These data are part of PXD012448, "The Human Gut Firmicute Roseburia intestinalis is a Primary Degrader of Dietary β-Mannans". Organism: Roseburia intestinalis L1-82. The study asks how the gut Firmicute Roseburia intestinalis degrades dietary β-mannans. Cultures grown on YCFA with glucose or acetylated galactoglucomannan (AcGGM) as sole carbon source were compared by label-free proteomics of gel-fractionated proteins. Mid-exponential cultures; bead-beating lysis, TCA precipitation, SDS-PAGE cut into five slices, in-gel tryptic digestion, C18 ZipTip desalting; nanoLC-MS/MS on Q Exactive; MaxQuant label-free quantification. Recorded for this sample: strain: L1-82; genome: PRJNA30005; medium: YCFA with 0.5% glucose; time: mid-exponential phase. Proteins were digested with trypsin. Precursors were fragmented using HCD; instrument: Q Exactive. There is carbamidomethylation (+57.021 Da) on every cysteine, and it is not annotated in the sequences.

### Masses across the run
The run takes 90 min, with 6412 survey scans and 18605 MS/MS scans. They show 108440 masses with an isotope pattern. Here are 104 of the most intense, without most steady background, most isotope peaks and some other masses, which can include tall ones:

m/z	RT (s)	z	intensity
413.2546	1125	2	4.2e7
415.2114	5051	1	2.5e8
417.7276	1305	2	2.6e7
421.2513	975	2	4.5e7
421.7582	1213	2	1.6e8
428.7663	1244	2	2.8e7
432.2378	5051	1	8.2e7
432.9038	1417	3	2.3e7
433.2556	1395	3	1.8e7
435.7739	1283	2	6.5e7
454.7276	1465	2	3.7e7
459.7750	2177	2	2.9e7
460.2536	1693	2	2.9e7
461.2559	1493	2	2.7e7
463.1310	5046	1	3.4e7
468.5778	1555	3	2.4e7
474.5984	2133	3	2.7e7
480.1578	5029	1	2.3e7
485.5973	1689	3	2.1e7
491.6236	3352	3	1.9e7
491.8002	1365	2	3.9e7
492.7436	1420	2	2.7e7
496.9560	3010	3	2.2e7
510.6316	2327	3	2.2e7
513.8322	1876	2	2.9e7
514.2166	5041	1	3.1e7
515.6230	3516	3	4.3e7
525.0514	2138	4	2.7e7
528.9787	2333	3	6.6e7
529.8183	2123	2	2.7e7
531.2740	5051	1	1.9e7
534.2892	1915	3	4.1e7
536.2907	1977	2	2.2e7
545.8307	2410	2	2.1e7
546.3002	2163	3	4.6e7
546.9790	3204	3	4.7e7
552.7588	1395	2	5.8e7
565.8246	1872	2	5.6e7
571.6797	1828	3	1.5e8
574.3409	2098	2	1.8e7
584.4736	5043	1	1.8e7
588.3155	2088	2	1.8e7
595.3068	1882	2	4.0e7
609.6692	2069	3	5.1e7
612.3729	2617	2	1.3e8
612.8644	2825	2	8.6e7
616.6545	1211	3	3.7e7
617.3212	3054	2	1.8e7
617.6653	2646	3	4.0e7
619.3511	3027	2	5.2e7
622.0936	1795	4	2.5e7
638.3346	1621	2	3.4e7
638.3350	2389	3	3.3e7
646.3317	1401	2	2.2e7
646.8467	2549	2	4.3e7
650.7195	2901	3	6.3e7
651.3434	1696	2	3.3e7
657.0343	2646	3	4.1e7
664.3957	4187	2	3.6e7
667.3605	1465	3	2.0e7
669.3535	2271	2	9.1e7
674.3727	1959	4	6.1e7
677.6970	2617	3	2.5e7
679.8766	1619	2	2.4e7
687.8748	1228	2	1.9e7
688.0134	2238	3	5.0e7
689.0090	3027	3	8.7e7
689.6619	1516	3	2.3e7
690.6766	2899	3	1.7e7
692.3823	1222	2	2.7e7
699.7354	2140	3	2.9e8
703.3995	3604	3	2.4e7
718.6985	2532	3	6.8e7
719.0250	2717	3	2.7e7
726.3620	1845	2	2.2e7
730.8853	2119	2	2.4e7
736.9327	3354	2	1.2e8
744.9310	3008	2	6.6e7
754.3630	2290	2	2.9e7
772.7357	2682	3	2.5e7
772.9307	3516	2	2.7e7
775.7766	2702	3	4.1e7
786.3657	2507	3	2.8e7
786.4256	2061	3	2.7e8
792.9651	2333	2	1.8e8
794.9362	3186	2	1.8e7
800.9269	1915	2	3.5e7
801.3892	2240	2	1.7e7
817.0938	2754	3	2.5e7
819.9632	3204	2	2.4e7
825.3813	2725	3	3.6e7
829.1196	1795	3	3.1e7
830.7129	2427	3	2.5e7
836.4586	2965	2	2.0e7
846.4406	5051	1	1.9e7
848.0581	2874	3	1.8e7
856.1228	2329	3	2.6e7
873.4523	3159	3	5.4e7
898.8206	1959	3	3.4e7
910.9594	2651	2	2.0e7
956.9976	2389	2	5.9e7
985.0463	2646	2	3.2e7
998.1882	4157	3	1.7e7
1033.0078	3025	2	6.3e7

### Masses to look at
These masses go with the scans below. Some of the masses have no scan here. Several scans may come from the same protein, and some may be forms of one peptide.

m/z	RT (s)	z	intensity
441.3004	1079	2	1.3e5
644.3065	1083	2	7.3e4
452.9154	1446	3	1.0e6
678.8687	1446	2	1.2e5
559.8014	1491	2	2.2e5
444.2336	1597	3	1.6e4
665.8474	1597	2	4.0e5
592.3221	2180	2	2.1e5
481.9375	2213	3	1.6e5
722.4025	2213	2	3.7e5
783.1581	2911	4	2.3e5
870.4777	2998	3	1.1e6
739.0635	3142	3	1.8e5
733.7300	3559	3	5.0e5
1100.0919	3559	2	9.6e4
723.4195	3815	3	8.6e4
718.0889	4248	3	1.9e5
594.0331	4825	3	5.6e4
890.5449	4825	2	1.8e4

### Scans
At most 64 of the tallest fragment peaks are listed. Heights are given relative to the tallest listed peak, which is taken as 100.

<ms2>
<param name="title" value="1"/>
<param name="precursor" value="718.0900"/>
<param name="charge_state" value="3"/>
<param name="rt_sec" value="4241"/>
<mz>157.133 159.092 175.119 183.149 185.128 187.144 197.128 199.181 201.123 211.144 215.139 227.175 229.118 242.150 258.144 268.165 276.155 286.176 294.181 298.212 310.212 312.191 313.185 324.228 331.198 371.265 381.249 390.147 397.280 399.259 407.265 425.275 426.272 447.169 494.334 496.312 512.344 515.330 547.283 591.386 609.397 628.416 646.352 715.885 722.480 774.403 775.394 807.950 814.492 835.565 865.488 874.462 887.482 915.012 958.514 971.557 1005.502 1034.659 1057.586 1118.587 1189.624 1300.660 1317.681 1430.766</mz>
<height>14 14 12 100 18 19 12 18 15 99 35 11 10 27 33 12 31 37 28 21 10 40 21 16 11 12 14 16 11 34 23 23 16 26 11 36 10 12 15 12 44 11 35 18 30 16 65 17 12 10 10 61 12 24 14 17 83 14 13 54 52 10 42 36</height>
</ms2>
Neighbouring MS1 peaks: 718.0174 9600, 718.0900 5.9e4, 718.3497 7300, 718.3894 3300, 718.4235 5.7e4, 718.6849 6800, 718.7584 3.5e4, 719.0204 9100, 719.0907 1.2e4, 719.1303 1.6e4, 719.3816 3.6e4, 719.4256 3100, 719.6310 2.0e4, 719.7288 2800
ID: LPLTLAIIQALMVEVRDEK
Confidence: 0.99
Close rivals: nothing close
Protein: Chemotaxis protein CheA (ROSINTL182_07369, C7GBT4)
Matched peaks:
int. LA-CO: 157.133
a2: 183.149
int. LA: 185.128
int. LT-CO: 187.144
int. LT-H2O: 197.128
int. II-CO: 199.181
int. VE-CO: 201.123
b2: 211.144
int. LT: 215.139
int. II: 227.175
int. VE: 229.118
int. IQ: 242.150
y2-H2O: 258.144
int. TLA-H2O: 268.165
y2: 276.155
int. TLA: 286.176
int. PLT-H2O: 294.181
int. LAI: 298.212
int. PLT: 312.191
int. IQA: 313.185
b3: 324.228
a4: 397.280
int. LTLA: 399.259
b4-H2O: 407.265
b4: 425.275
int. AIIQ: 426.272
int. PLTLA: 496.312
y4: 547.283
b6-H2O: 591.386
b6: 609.397
y5: 646.352
y12²⁺: 715.885
b7: 722.480
y6: 775.394
y14²⁺: 807.950
b8: 835.565
y7: 874.462
y16²⁺: 915.012
y17²⁺: 971.557
y8: 1005.502
b10: 1034.659
y9: 1118.587
y10: 1189.624
y11-NH3: 1300.660
y11: 1317.681
y12: 1430.766

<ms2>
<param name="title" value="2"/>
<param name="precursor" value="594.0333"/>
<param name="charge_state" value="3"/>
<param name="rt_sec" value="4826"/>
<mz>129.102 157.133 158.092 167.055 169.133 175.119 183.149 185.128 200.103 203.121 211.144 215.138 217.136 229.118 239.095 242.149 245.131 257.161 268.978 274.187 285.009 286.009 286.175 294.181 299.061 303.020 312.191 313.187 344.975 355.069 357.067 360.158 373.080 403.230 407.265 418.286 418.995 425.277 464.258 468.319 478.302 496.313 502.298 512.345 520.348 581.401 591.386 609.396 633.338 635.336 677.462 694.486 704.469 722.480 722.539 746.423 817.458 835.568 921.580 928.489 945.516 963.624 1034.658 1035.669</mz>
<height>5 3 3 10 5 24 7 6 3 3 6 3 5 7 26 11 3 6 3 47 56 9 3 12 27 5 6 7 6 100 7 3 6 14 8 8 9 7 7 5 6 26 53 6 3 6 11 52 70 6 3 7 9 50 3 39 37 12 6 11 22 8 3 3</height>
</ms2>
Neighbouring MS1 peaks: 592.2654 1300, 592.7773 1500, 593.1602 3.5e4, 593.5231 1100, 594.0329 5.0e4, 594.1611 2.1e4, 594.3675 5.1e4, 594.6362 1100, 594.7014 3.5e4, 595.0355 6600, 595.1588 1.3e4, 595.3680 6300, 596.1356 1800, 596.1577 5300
Compared with scan 1, the neutral mass is about 372.17 Da lighter. Recurring here: that scan's b2, b4, b6, b7, b8 and b10. Shifted by that mass: scan 1's y4 to 175.119 (y1 here), y5 to 274.187 (y2 here), y6 to 403.230 (y3 here), y7 to 502.298 (y4 here), y8 to 633.338 (y5 here).
ID: LPLTLAIIQALMVEVR
Confidence: 0.95
Close rivals: nothing close
Protein: Chemotaxis protein CheA (ROSINTL182_07369, C7GBT4)
Matched peaks:
int. LA-CO: 157.133
y1-NH3: 158.092
y1: 175.119
a2: 183.149
int. LA: 185.128
int. QA: 200.103
b2: 211.144
int. LT: 215.138
int. LM-CO: 217.136
int. VE: 229.118
int. IQ: 242.149
int. LM: 245.131
y2-NH3: 257.161
y2: 274.187
int. TLA: 286.175
int. PLT-H2O: 294.181
int. PLT: 312.191
int. IQA: 313.187
int. MVE: 360.158
y3: 403.230
b4-H2O: 407.265
b4: 425.277
y8-H2O²⁺: 464.258
int. PLTLA: 496.313
y4: 502.298
b5-H2O: 520.348
a6: 581.401
b6-H2O: 591.386
b6: 609.396
y5: 633.338
a7: 694.486
b7-H2O: 704.469
b7: 722.480
y6: 746.423
y7: 817.458
b8: 835.568
y8-NH3: 928.489
y8: 945.516
b9: 963.624
b10: 1034.658
b10 13C: 1035.669

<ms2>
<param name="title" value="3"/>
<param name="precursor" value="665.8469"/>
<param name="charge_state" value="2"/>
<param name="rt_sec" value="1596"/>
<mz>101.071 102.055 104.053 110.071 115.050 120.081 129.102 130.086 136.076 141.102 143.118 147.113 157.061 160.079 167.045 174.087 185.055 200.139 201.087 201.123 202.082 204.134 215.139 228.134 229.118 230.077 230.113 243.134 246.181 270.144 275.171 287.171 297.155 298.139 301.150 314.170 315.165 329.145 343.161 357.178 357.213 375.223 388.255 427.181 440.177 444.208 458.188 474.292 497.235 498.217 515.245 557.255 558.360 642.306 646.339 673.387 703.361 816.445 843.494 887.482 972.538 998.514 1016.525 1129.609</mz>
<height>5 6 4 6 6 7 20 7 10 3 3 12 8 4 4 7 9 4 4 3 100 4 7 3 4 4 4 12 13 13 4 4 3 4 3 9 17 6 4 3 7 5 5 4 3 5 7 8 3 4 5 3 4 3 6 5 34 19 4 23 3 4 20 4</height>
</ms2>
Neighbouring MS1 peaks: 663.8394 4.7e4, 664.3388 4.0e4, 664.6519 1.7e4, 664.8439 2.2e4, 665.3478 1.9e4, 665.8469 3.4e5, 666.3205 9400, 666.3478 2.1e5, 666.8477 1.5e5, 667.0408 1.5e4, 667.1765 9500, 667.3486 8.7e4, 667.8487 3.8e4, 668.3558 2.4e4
ID: SNIEALGGDVEVK
Confidence: 0.99
Close rivals: nothing close
Protein: Chemotaxis protein CheA (ROSINTL182_07369, C7GBT4)
Matched peaks:
immonium E: 102.055
int. GG: 115.050
y1-H2O: 129.102
y1-NH3: 130.086
y1: 147.113
a2: 174.087
b2-NH3: 185.055
int. NI-CO: 200.139
int. EA: 201.087
int. VE-CO: 201.123
b2: 202.082
int. IE-CO: 215.139
int. NI: 228.134
int. VE: 229.118
int. GGD: 230.077
int. IE: 243.134
y2: 246.181
a3: 287.171
b3-H2O: 297.155
b3-NH3: 298.139
int. IEA: 314.170
b3: 315.165
int. GGDV: 329.145
int. LGGD: 343.161
int. NIE: 357.178
y3-H2O: 357.213
y3: 375.223
b4-NH3: 427.181
b4: 444.208
y4: 474.292
b5-H2O: 497.235
b5-NH3: 498.217
b5: 515.245
y6: 646.339
y7: 703.361
y8: 816.445
y9: 887.482
y10-H2O: 998.514
y10: 1016.525
y11: 1129.609

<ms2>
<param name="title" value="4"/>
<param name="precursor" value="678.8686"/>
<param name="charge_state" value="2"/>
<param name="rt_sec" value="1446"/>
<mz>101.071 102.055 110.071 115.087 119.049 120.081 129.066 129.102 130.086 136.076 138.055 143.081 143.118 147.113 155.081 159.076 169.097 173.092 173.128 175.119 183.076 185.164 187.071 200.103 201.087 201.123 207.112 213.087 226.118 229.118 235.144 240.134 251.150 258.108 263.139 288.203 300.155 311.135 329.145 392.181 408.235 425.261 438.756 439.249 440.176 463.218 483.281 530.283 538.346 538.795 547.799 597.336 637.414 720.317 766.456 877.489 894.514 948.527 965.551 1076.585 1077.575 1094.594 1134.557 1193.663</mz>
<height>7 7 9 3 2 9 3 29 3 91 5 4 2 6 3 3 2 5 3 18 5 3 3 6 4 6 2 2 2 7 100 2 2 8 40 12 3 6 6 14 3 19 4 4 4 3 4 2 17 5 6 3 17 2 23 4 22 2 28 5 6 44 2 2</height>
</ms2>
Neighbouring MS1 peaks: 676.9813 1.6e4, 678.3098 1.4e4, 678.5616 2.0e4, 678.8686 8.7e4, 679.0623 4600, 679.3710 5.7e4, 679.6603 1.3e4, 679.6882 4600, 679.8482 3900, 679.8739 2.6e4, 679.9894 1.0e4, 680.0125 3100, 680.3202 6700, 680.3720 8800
ID: YVEAQEVIHLR
Confidence: 0.99
Close rivals: nothing close
Protein: Chemotaxis protein CheA (ROSINTL182_07369, C7GBT4)
Matched peaks:
immonium Q: 101.071
immonium E: 102.055
immonium H: 110.071
immonium Y: 136.076
int. EA-CO: 173.092
y1: 175.119
int. EA-H2O: 183.076
int. AQ: 200.103
int. EA: 201.087
int. VE-CO: 201.123
int. VE: 229.118
a2: 235.144
int. IH: 251.150
int. QE: 258.108
b2: 263.139
y2: 288.203
int. VEA: 300.155
int. EAQ-H2O: 311.135
int. EAQ: 329.145
b3: 392.181
y3-NH3: 408.235
y3: 425.261
y7-H2O²⁺: 438.756
y7-NH3²⁺: 439.249
b4: 463.218
y8²⁺: 483.281
y4: 538.346
y9-H2O²⁺: 538.795
y9²⁺: 547.799
y10²⁺: 597.336
y5: 637.414
b6: 720.317
y6: 766.456
y7-NH3: 877.489
y7: 894.514
y8-NH3: 948.527
y8: 965.551
y9-H2O: 1076.585
y9-NH3: 1077.575
y9: 1094.594
y10: 1193.663

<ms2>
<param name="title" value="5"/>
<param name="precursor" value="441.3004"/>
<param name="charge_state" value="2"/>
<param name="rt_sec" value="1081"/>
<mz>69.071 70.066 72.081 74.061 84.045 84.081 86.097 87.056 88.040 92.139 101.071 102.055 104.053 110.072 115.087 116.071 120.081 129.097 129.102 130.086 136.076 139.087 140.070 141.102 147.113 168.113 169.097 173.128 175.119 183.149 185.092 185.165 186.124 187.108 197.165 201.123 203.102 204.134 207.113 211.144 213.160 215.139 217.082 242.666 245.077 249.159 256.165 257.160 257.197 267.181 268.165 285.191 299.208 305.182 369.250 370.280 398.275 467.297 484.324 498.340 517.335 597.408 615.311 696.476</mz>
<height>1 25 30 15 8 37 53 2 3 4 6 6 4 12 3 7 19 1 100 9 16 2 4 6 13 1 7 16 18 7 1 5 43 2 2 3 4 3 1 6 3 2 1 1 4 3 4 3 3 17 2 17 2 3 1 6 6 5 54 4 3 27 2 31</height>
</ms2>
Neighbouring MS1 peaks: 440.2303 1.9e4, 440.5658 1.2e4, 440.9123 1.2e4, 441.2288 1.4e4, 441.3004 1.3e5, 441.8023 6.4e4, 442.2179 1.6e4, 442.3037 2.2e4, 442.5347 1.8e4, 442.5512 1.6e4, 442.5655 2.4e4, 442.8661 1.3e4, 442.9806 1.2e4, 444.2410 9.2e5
ID: GKVIPLVR
Confidence: 0.95
Close rivals: nothing close
Protein: Chemotaxis protein CheA (ROSINTL182_07369, C7GBT4)
Matched peaks:
immonium P: 70.066
immonium V: 72.081
immonium K-NH3: 84.081
immonium L/I: 86.097
b2-H2O: 168.113
b2-NH3: 169.097
y1: 175.119
int. IP-CO: 183.149
int. VI-CO: 185.165
b2: 186.124
int. IP: 211.144
int. VI: 213.160
y4²⁺: 242.666
y2-NH3: 257.160
a3: 257.197
b3-H2O: 267.181
b3-NH3: 268.165
b3: 285.191
y5²⁺: 299.208
a4: 370.280
b4: 398.275
y4-NH3: 467.297
y4: 484.324
y5: 597.408
y6: 696.476

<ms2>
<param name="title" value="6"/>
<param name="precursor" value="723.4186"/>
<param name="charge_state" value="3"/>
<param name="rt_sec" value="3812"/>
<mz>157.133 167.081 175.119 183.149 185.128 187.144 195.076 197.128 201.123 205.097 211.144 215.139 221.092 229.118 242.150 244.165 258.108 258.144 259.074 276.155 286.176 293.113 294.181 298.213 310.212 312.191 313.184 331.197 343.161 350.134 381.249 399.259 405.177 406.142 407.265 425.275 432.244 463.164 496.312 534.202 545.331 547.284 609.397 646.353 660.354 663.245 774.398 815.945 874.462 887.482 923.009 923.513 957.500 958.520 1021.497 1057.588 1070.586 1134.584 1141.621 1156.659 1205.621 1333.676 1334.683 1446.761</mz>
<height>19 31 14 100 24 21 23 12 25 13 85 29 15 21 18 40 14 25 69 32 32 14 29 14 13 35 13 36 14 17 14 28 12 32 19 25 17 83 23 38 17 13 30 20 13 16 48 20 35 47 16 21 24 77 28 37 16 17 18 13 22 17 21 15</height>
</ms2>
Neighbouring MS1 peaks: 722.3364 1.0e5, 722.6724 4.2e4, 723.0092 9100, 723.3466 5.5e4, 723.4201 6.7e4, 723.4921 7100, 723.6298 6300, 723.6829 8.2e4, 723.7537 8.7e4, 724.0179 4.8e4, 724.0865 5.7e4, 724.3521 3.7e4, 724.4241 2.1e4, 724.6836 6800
Against scan 1, this peptide measures about 15.99 Da heavier. The peaks in common include scan 1's b2, b4, b6, y2, y4, y5 and y7. Shifted by that mass: scan 1's y8 to 1021.497, y9 to 1134.584, y10 to 1205.621, y11 to 1333.676, y12 to 1446.761.
ID: LPLTLAIIQALM[Oxidation]VEVRDEK
Confidence: 0.99
Close rivals: nothing close
Protein: Chemotaxis protein CheA (ROSINTL182_07369, C7GBT4)
Matched peaks:
a2: 183.149
b2: 211.144
y2-H2O: 258.144
y2: 276.155
int. TLA: 286.176
int. PLT-H2O: 294.181
int. LAI: 298.213
int. PLT: 312.191
int. IQA: 313.184
int. LTLA: 399.259
b4-H2O: 407.265
b4: 425.275
int. PLTLA: 496.312
y4: 547.284
b6: 609.397
y5: 646.353
y14²⁺: 815.945
y7: 874.462
y16²⁺: 923.009
y16²⁺ 13C: 923.513
y8-CH4SO: 957.500
y8: 1021.497
y9-CH4SO: 1070.586
y9: 1134.584
y10-CH4SO: 1141.621
y10: 1205.621
y11: 1333.676
y11 13C: 1334.683
y12: 1446.761

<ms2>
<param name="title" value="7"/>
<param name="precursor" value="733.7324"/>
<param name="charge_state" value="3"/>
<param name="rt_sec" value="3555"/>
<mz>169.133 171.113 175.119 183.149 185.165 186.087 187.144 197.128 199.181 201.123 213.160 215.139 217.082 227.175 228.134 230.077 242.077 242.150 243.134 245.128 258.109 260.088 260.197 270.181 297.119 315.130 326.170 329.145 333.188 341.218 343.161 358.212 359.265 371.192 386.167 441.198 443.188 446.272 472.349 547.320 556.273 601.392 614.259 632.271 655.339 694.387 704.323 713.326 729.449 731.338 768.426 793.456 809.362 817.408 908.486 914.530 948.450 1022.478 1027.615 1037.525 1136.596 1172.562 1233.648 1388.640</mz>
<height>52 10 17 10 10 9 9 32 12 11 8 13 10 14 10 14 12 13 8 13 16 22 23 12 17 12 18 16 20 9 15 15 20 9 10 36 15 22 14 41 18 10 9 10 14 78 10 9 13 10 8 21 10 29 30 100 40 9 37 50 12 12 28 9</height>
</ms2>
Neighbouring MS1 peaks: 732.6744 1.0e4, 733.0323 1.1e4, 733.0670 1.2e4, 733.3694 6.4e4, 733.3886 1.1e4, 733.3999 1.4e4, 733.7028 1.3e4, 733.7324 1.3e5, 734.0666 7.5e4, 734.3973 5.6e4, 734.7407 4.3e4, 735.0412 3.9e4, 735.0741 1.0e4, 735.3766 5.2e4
ID: GDSMAGLVVDNLIGQQEIVIK
Confidence: 0.99
Close rivals: nothing close
Protein: Chemotaxis protein CheA (ROSINTL182_07369, C7GBT4)
Matched peaks:
b3-H2O: 242.077
int. AGL: 242.150
b3: 260.088
y2: 260.197
int. GLV: 270.181
int. VDN: 329.145
int. NLI: 341.218
int. DNL: 343.161
y3: 359.265
int. QEI: 371.192
int. QQE: 386.167
int. GQQE: 443.188
y4: 472.349
y5: 601.392
b7-H2O: 614.259
b7: 632.271
b8-H2O: 713.326
y6: 729.449
b8: 731.338
y8: 914.530
y9: 1027.615
b12: 1172.562

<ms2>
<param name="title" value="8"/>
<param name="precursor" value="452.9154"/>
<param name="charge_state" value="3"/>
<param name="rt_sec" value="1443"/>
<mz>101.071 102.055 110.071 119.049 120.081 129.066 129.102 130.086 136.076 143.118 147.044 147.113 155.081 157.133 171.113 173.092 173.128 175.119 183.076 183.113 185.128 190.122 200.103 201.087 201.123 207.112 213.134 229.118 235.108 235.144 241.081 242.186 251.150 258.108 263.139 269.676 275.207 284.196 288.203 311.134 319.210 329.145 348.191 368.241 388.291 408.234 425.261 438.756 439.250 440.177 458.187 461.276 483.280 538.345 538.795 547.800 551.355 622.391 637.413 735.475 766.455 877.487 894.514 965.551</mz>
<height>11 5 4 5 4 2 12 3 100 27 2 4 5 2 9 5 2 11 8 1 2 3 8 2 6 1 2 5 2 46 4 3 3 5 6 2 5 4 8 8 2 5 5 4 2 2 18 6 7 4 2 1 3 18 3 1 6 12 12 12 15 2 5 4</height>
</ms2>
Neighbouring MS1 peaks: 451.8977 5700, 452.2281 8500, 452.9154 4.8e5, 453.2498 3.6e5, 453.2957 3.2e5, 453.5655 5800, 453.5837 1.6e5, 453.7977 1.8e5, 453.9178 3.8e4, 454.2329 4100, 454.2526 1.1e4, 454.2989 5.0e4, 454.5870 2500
The same neutral mass as scan 4, in a different charge state and at about the same time. Recurring here: scan 4's y3, y4, y5, y6, y7, y8, y8²⁺ and y9²⁺.
ID: YVEAQEVIHLR
Confidence: 0.99
Close rivals: nothing close
Protein: Chemotaxis protein CheA (ROSINTL182_07369, C7GBT4)
Matched peaks:
immonium Q: 101.071
immonium E: 102.055
immonium H: 110.071
immonium Y: 136.076
int. EA-CO: 173.092
y1: 175.119
int. EA-H2O: 183.076
int. AQ: 200.103
int. EA: 201.087
int. VE-CO: 201.123
y3²⁺: 213.134
int. VE: 229.118
a2: 235.144
int. IH: 251.150
int. QE: 258.108
b2: 263.139
y4²⁺: 269.676
y2: 288.203
int. EAQ-H2O: 311.134
y5²⁺: 319.210
int. EAQ: 329.145
y3-NH3: 408.234
y3: 425.261
y7-H2O²⁺: 438.756
y7-NH3²⁺: 439.250
int. EAQE: 458.187
y8²⁺: 483.280
y4: 538.345
y9-H2O²⁺: 538.795
y9²⁺: 547.800
y5: 637.413
y6: 766.455
y7-NH3: 877.487
y7: 894.514
y8: 965.551
Likely also present: GLLAYLKK, charge 2, m/z 453.30; its peaks: y1 147.113, b2 171.113, y2 275.207, b3 284.196, y3 388.291, y4 551.355, y5 622.391, y6 735.475

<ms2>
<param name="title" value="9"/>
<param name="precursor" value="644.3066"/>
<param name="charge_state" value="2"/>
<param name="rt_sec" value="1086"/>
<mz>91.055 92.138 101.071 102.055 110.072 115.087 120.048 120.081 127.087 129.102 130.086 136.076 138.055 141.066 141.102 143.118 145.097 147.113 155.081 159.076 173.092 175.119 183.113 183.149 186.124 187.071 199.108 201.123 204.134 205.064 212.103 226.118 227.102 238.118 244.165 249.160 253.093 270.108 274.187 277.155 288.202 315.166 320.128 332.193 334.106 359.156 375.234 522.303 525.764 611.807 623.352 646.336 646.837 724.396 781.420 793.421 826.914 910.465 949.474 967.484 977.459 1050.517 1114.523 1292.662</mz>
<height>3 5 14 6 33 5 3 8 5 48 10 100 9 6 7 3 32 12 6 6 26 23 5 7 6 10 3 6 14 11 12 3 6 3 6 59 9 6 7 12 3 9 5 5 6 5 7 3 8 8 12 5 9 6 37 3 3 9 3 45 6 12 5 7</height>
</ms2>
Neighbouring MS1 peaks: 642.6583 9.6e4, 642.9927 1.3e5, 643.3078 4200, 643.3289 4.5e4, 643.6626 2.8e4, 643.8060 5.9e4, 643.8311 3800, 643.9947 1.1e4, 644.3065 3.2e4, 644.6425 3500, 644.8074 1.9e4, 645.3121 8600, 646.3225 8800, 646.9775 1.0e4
ID: TAM[Oxidation]GEGTTFTVR as its M+1 isotope
Confidence: 0.99
Close rivals: nothing close
Protein: Chemotaxis protein CheA (ROSINTL182_07369, C7GBT4)
Matched peaks:
immonium E: 102.055
immonium F: 120.081
a2: 145.097
b2-H2O: 155.081
b2: 173.092
y1: 175.119
y2: 274.187
b3: 320.128
int. M[Oxidation]GE: 334.106
y3: 375.234
y4: 522.303
precursor-CH4SO²⁺: 611.807
y5: 623.352
y6: 724.396
y7: 781.420
y8: 910.465
y9-H2O: 949.474
y9: 967.484
y10-CH4SO: 1050.517
y10: 1114.523

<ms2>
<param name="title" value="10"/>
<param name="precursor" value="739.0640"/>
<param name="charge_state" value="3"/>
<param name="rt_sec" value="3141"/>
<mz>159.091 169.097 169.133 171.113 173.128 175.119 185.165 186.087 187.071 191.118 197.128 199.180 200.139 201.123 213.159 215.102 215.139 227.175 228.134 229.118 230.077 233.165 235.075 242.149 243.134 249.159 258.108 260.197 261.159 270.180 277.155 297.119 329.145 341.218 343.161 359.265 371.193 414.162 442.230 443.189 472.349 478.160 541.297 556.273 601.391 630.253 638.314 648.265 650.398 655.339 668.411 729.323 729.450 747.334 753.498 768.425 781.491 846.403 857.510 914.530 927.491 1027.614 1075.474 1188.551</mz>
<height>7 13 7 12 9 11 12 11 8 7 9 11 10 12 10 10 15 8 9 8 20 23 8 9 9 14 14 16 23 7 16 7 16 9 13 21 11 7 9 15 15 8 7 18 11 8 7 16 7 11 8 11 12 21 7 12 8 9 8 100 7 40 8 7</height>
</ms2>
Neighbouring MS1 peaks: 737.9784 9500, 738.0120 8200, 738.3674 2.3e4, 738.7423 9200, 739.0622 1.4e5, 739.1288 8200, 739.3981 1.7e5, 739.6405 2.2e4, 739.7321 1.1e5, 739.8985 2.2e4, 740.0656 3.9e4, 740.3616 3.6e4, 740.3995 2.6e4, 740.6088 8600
Against scan 7, this peptide measures about 15.99 Da heavier. The peaks in common include that scan's y2, y3, y4, y5, y6, y8 and y9. Moved by the same mass: scan 7's b7 to 648.265, b8 to 747.334, b12 to 1188.551.
ID: GDSM[Oxidation]AGLVVDNLIGQQEIVIK
Confidence: 0.99
Close rivals: nothing close
Protein: Chemotaxis protein CheA (ROSINTL182_07369, C7GBT4)
Matched peaks:
int. AGL: 242.149
y2: 260.197
int. GLV: 270.180
int. VDN: 329.145
int. NLI: 341.218
int. DNL: 343.161
y3: 359.265
int. QEI: 371.193
b5-CH4SO: 414.162
int. VDNL: 442.230
int. GQQE: 443.189
y4: 472.349
b5: 478.160
y5: 601.391
b7-H2O: 630.253
b7: 648.265
b8-H2O: 729.323
y6: 729.450
b8: 747.334
b9: 846.403
y7: 857.510
y8: 914.530
y9: 1027.614
b11: 1075.474
b12: 1188.551

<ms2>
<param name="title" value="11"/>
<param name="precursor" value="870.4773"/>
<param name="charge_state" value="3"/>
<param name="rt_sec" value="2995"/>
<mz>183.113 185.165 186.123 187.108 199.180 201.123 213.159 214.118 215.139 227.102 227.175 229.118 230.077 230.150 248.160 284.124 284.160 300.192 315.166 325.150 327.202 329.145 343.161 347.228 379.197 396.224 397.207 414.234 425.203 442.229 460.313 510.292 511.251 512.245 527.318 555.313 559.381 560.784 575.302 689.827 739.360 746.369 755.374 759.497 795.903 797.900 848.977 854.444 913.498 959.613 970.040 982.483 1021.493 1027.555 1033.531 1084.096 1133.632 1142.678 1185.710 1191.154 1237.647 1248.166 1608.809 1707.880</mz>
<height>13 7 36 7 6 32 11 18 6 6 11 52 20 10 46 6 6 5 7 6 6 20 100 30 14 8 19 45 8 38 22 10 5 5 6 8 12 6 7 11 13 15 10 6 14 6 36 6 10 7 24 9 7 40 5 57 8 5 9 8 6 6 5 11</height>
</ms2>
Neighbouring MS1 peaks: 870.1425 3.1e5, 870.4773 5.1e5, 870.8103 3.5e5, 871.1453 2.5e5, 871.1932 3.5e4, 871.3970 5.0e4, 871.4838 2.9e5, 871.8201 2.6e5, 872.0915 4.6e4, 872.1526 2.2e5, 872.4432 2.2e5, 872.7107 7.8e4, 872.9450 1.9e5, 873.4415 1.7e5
ID: LDNVLDLEPREEPESLTVVIVTK as its M+1 isotope
Confidence: 0.99
Close rivals: nothing close
Protein: Chemotaxis protein CheA (ROSINTL182_07369, C7GBT4)
Matched peaks:
int. VL-CO: 185.165
int. NV-CO: 186.123
a2: 201.123
int. VL: 213.159
int. NV: 214.118
int. LT: 215.139
int. EP: 227.102
b2: 229.118
int. DN: 230.077
y2-H2O: 230.150
y2: 248.160
int. TVV: 300.192
a3: 315.166
b3-H2O: 325.150
int. NVL: 327.202
int. DNV: 329.145
b3: 343.161
y3: 347.228
a4: 414.234
b4-NH3: 425.203
b4: 442.229
y4: 460.313
int. EPRE: 512.245
a5: 527.318
b5: 555.313
y5: 559.381
y7: 759.497
y15²⁺: 848.977
y16²⁺: 913.498
y9: 959.613
y17²⁺: 970.040
y18²⁺: 1027.555
y19²⁺: 1084.096
y20²⁺: 1133.632
y11: 1185.710
y22²⁺: 1248.166

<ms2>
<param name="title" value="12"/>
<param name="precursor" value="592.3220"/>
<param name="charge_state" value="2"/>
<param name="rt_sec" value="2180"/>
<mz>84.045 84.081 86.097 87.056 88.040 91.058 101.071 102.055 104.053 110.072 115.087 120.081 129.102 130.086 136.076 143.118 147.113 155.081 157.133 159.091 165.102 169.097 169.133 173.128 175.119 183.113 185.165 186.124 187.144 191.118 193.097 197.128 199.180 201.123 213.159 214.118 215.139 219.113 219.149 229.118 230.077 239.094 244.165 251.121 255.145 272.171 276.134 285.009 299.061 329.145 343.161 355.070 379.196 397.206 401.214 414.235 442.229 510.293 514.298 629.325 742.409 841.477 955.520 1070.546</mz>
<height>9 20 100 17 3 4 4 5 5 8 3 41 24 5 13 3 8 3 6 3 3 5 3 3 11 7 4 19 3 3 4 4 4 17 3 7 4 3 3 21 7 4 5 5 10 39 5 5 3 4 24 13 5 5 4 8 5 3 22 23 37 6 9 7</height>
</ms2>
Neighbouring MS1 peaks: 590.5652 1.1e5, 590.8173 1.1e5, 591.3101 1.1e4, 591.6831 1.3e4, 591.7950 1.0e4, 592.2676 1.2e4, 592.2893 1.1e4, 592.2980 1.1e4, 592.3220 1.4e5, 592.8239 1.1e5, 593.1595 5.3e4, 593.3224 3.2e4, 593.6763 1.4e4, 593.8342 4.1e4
ID: LDNVLDLEPR
Confidence: 0.99
Close rivals: nothing close
Protein: Chemotaxis protein CheA (ROSINTL182_07369, C7GBT4)
Matched peaks:
immonium E-H2O: 84.045
immonium L/I: 86.097
immonium N: 87.056
immonium D: 88.040
immonium E: 102.055
y1: 175.119
int. VL-CO: 185.165
int. NV-CO: 186.124
a2: 201.123
int. VL: 213.159
int. NV: 214.118
b2: 229.118
int. DN: 230.077
y2-NH3: 255.145
y2: 272.171
int. DNV: 329.145
b3: 343.161
y3: 401.214
a4: 414.235
b4: 442.229
y4: 514.298
y5: 629.325
y6: 742.409
y7: 841.477
y8: 955.520
y9: 1070.546

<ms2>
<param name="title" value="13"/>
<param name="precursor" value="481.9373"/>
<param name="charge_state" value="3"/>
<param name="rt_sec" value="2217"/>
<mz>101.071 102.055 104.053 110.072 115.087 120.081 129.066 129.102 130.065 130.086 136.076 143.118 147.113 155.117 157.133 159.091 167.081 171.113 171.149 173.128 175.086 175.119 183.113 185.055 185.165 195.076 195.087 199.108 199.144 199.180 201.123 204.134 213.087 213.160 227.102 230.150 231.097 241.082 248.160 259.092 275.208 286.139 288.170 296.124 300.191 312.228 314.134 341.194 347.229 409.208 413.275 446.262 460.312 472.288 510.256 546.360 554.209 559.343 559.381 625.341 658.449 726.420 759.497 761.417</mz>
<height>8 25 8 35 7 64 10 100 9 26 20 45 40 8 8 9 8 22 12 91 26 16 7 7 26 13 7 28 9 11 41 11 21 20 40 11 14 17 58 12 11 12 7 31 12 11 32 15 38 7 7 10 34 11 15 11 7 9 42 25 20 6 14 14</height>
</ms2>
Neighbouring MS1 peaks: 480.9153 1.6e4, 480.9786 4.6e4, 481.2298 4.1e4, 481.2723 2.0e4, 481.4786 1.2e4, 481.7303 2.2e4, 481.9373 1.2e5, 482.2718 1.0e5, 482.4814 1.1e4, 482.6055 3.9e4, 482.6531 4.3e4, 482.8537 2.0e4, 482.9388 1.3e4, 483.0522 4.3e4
ID: EEPESLTVVIVTK
Confidence: 0.99
Close rivals: nothing close
Protein: Chemotaxis protein CheA (ROSINTL182_07369, C7GBT4)
Matched peaks:
a1: 102.055
y1-H2O: 129.102
y1-NH3: 130.086
y1: 147.113
y2-H2O: 230.150
a2: 231.097
b2-H2O: 241.082
y2: 248.160
b2: 259.092
int. PES-H2O: 296.124
int. TVV: 300.191
int. VVI: 312.228
int. PES: 314.134
y3: 347.229
int. LTVV: 413.275
y4: 460.312
b5-H2O: 554.209
y5: 559.381
y6: 658.449
y7: 759.497

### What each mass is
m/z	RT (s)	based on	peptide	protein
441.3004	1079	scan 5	GKVIPLVR	Chemotaxis protein CheA (C7GBT4)
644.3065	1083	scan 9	TAM[Oxidation]GEGTTFTVR as its M+1 isotope	Chemotaxis protein CheA (C7GBT4)
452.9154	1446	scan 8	YVEAQEVIHLR	Chemotaxis protein CheA (C7GBT4)
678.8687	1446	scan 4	YVEAQEVIHLR	Chemotaxis protein CheA (C7GBT4)
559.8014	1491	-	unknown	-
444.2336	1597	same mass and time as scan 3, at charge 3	SNIEALGGDVEVK	Chemotaxis protein CheA (C7GBT4)
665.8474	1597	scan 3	SNIEALGGDVEVK	Chemotaxis protein CheA (C7GBT4)
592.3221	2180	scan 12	LDNVLDLEPR	Chemotaxis protein CheA (C7GBT4)
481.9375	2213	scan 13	EEPESLTVVIVTK	Chemotaxis protein CheA (C7GBT4)
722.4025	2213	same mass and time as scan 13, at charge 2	EEPESLTVVIVTK	Chemotaxis protein CheA (C7GBT4)
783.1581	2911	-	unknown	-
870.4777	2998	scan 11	LDNVLDLEPREEPESLTVVIVTK as its M+1 isotope	Chemotaxis protein CheA (C7GBT4)
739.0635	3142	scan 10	GDSM[Oxidation]AGLVVDNLIGQQEIVIK	Chemotaxis protein CheA (C7GBT4)
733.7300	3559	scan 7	GDSMAGLVVDNLIGQQEIVIK	Chemotaxis protein CheA (C7GBT4)
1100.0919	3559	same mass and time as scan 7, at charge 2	GDSMAGLVVDNLIGQQEIVIK	Chemotaxis protein CheA (C7GBT4)
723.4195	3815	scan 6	LPLTLAIIQALM[Oxidation]VEVRDEK	Chemotaxis protein CheA (C7GBT4)
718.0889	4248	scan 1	LPLTLAIIQALMVEVRDEK	Chemotaxis protein CheA (C7GBT4)
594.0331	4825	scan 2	LPLTLAIIQALMVEVR	Chemotaxis protein CheA (C7GBT4)
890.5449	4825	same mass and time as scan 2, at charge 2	LPLTLAIIQALMVEVR	Chemotaxis protein CheA (C7GBT4)

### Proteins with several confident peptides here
- Scans 1, 2, 3, 4, 5, 6, 7, 8, 9, 10, 11, 12 and 13: 10 peptides of Chemotaxis protein CheA (ROSINTL182_07369, C7GBT4). These scans cover residues 551-594 and 615-677 of its 710 residues.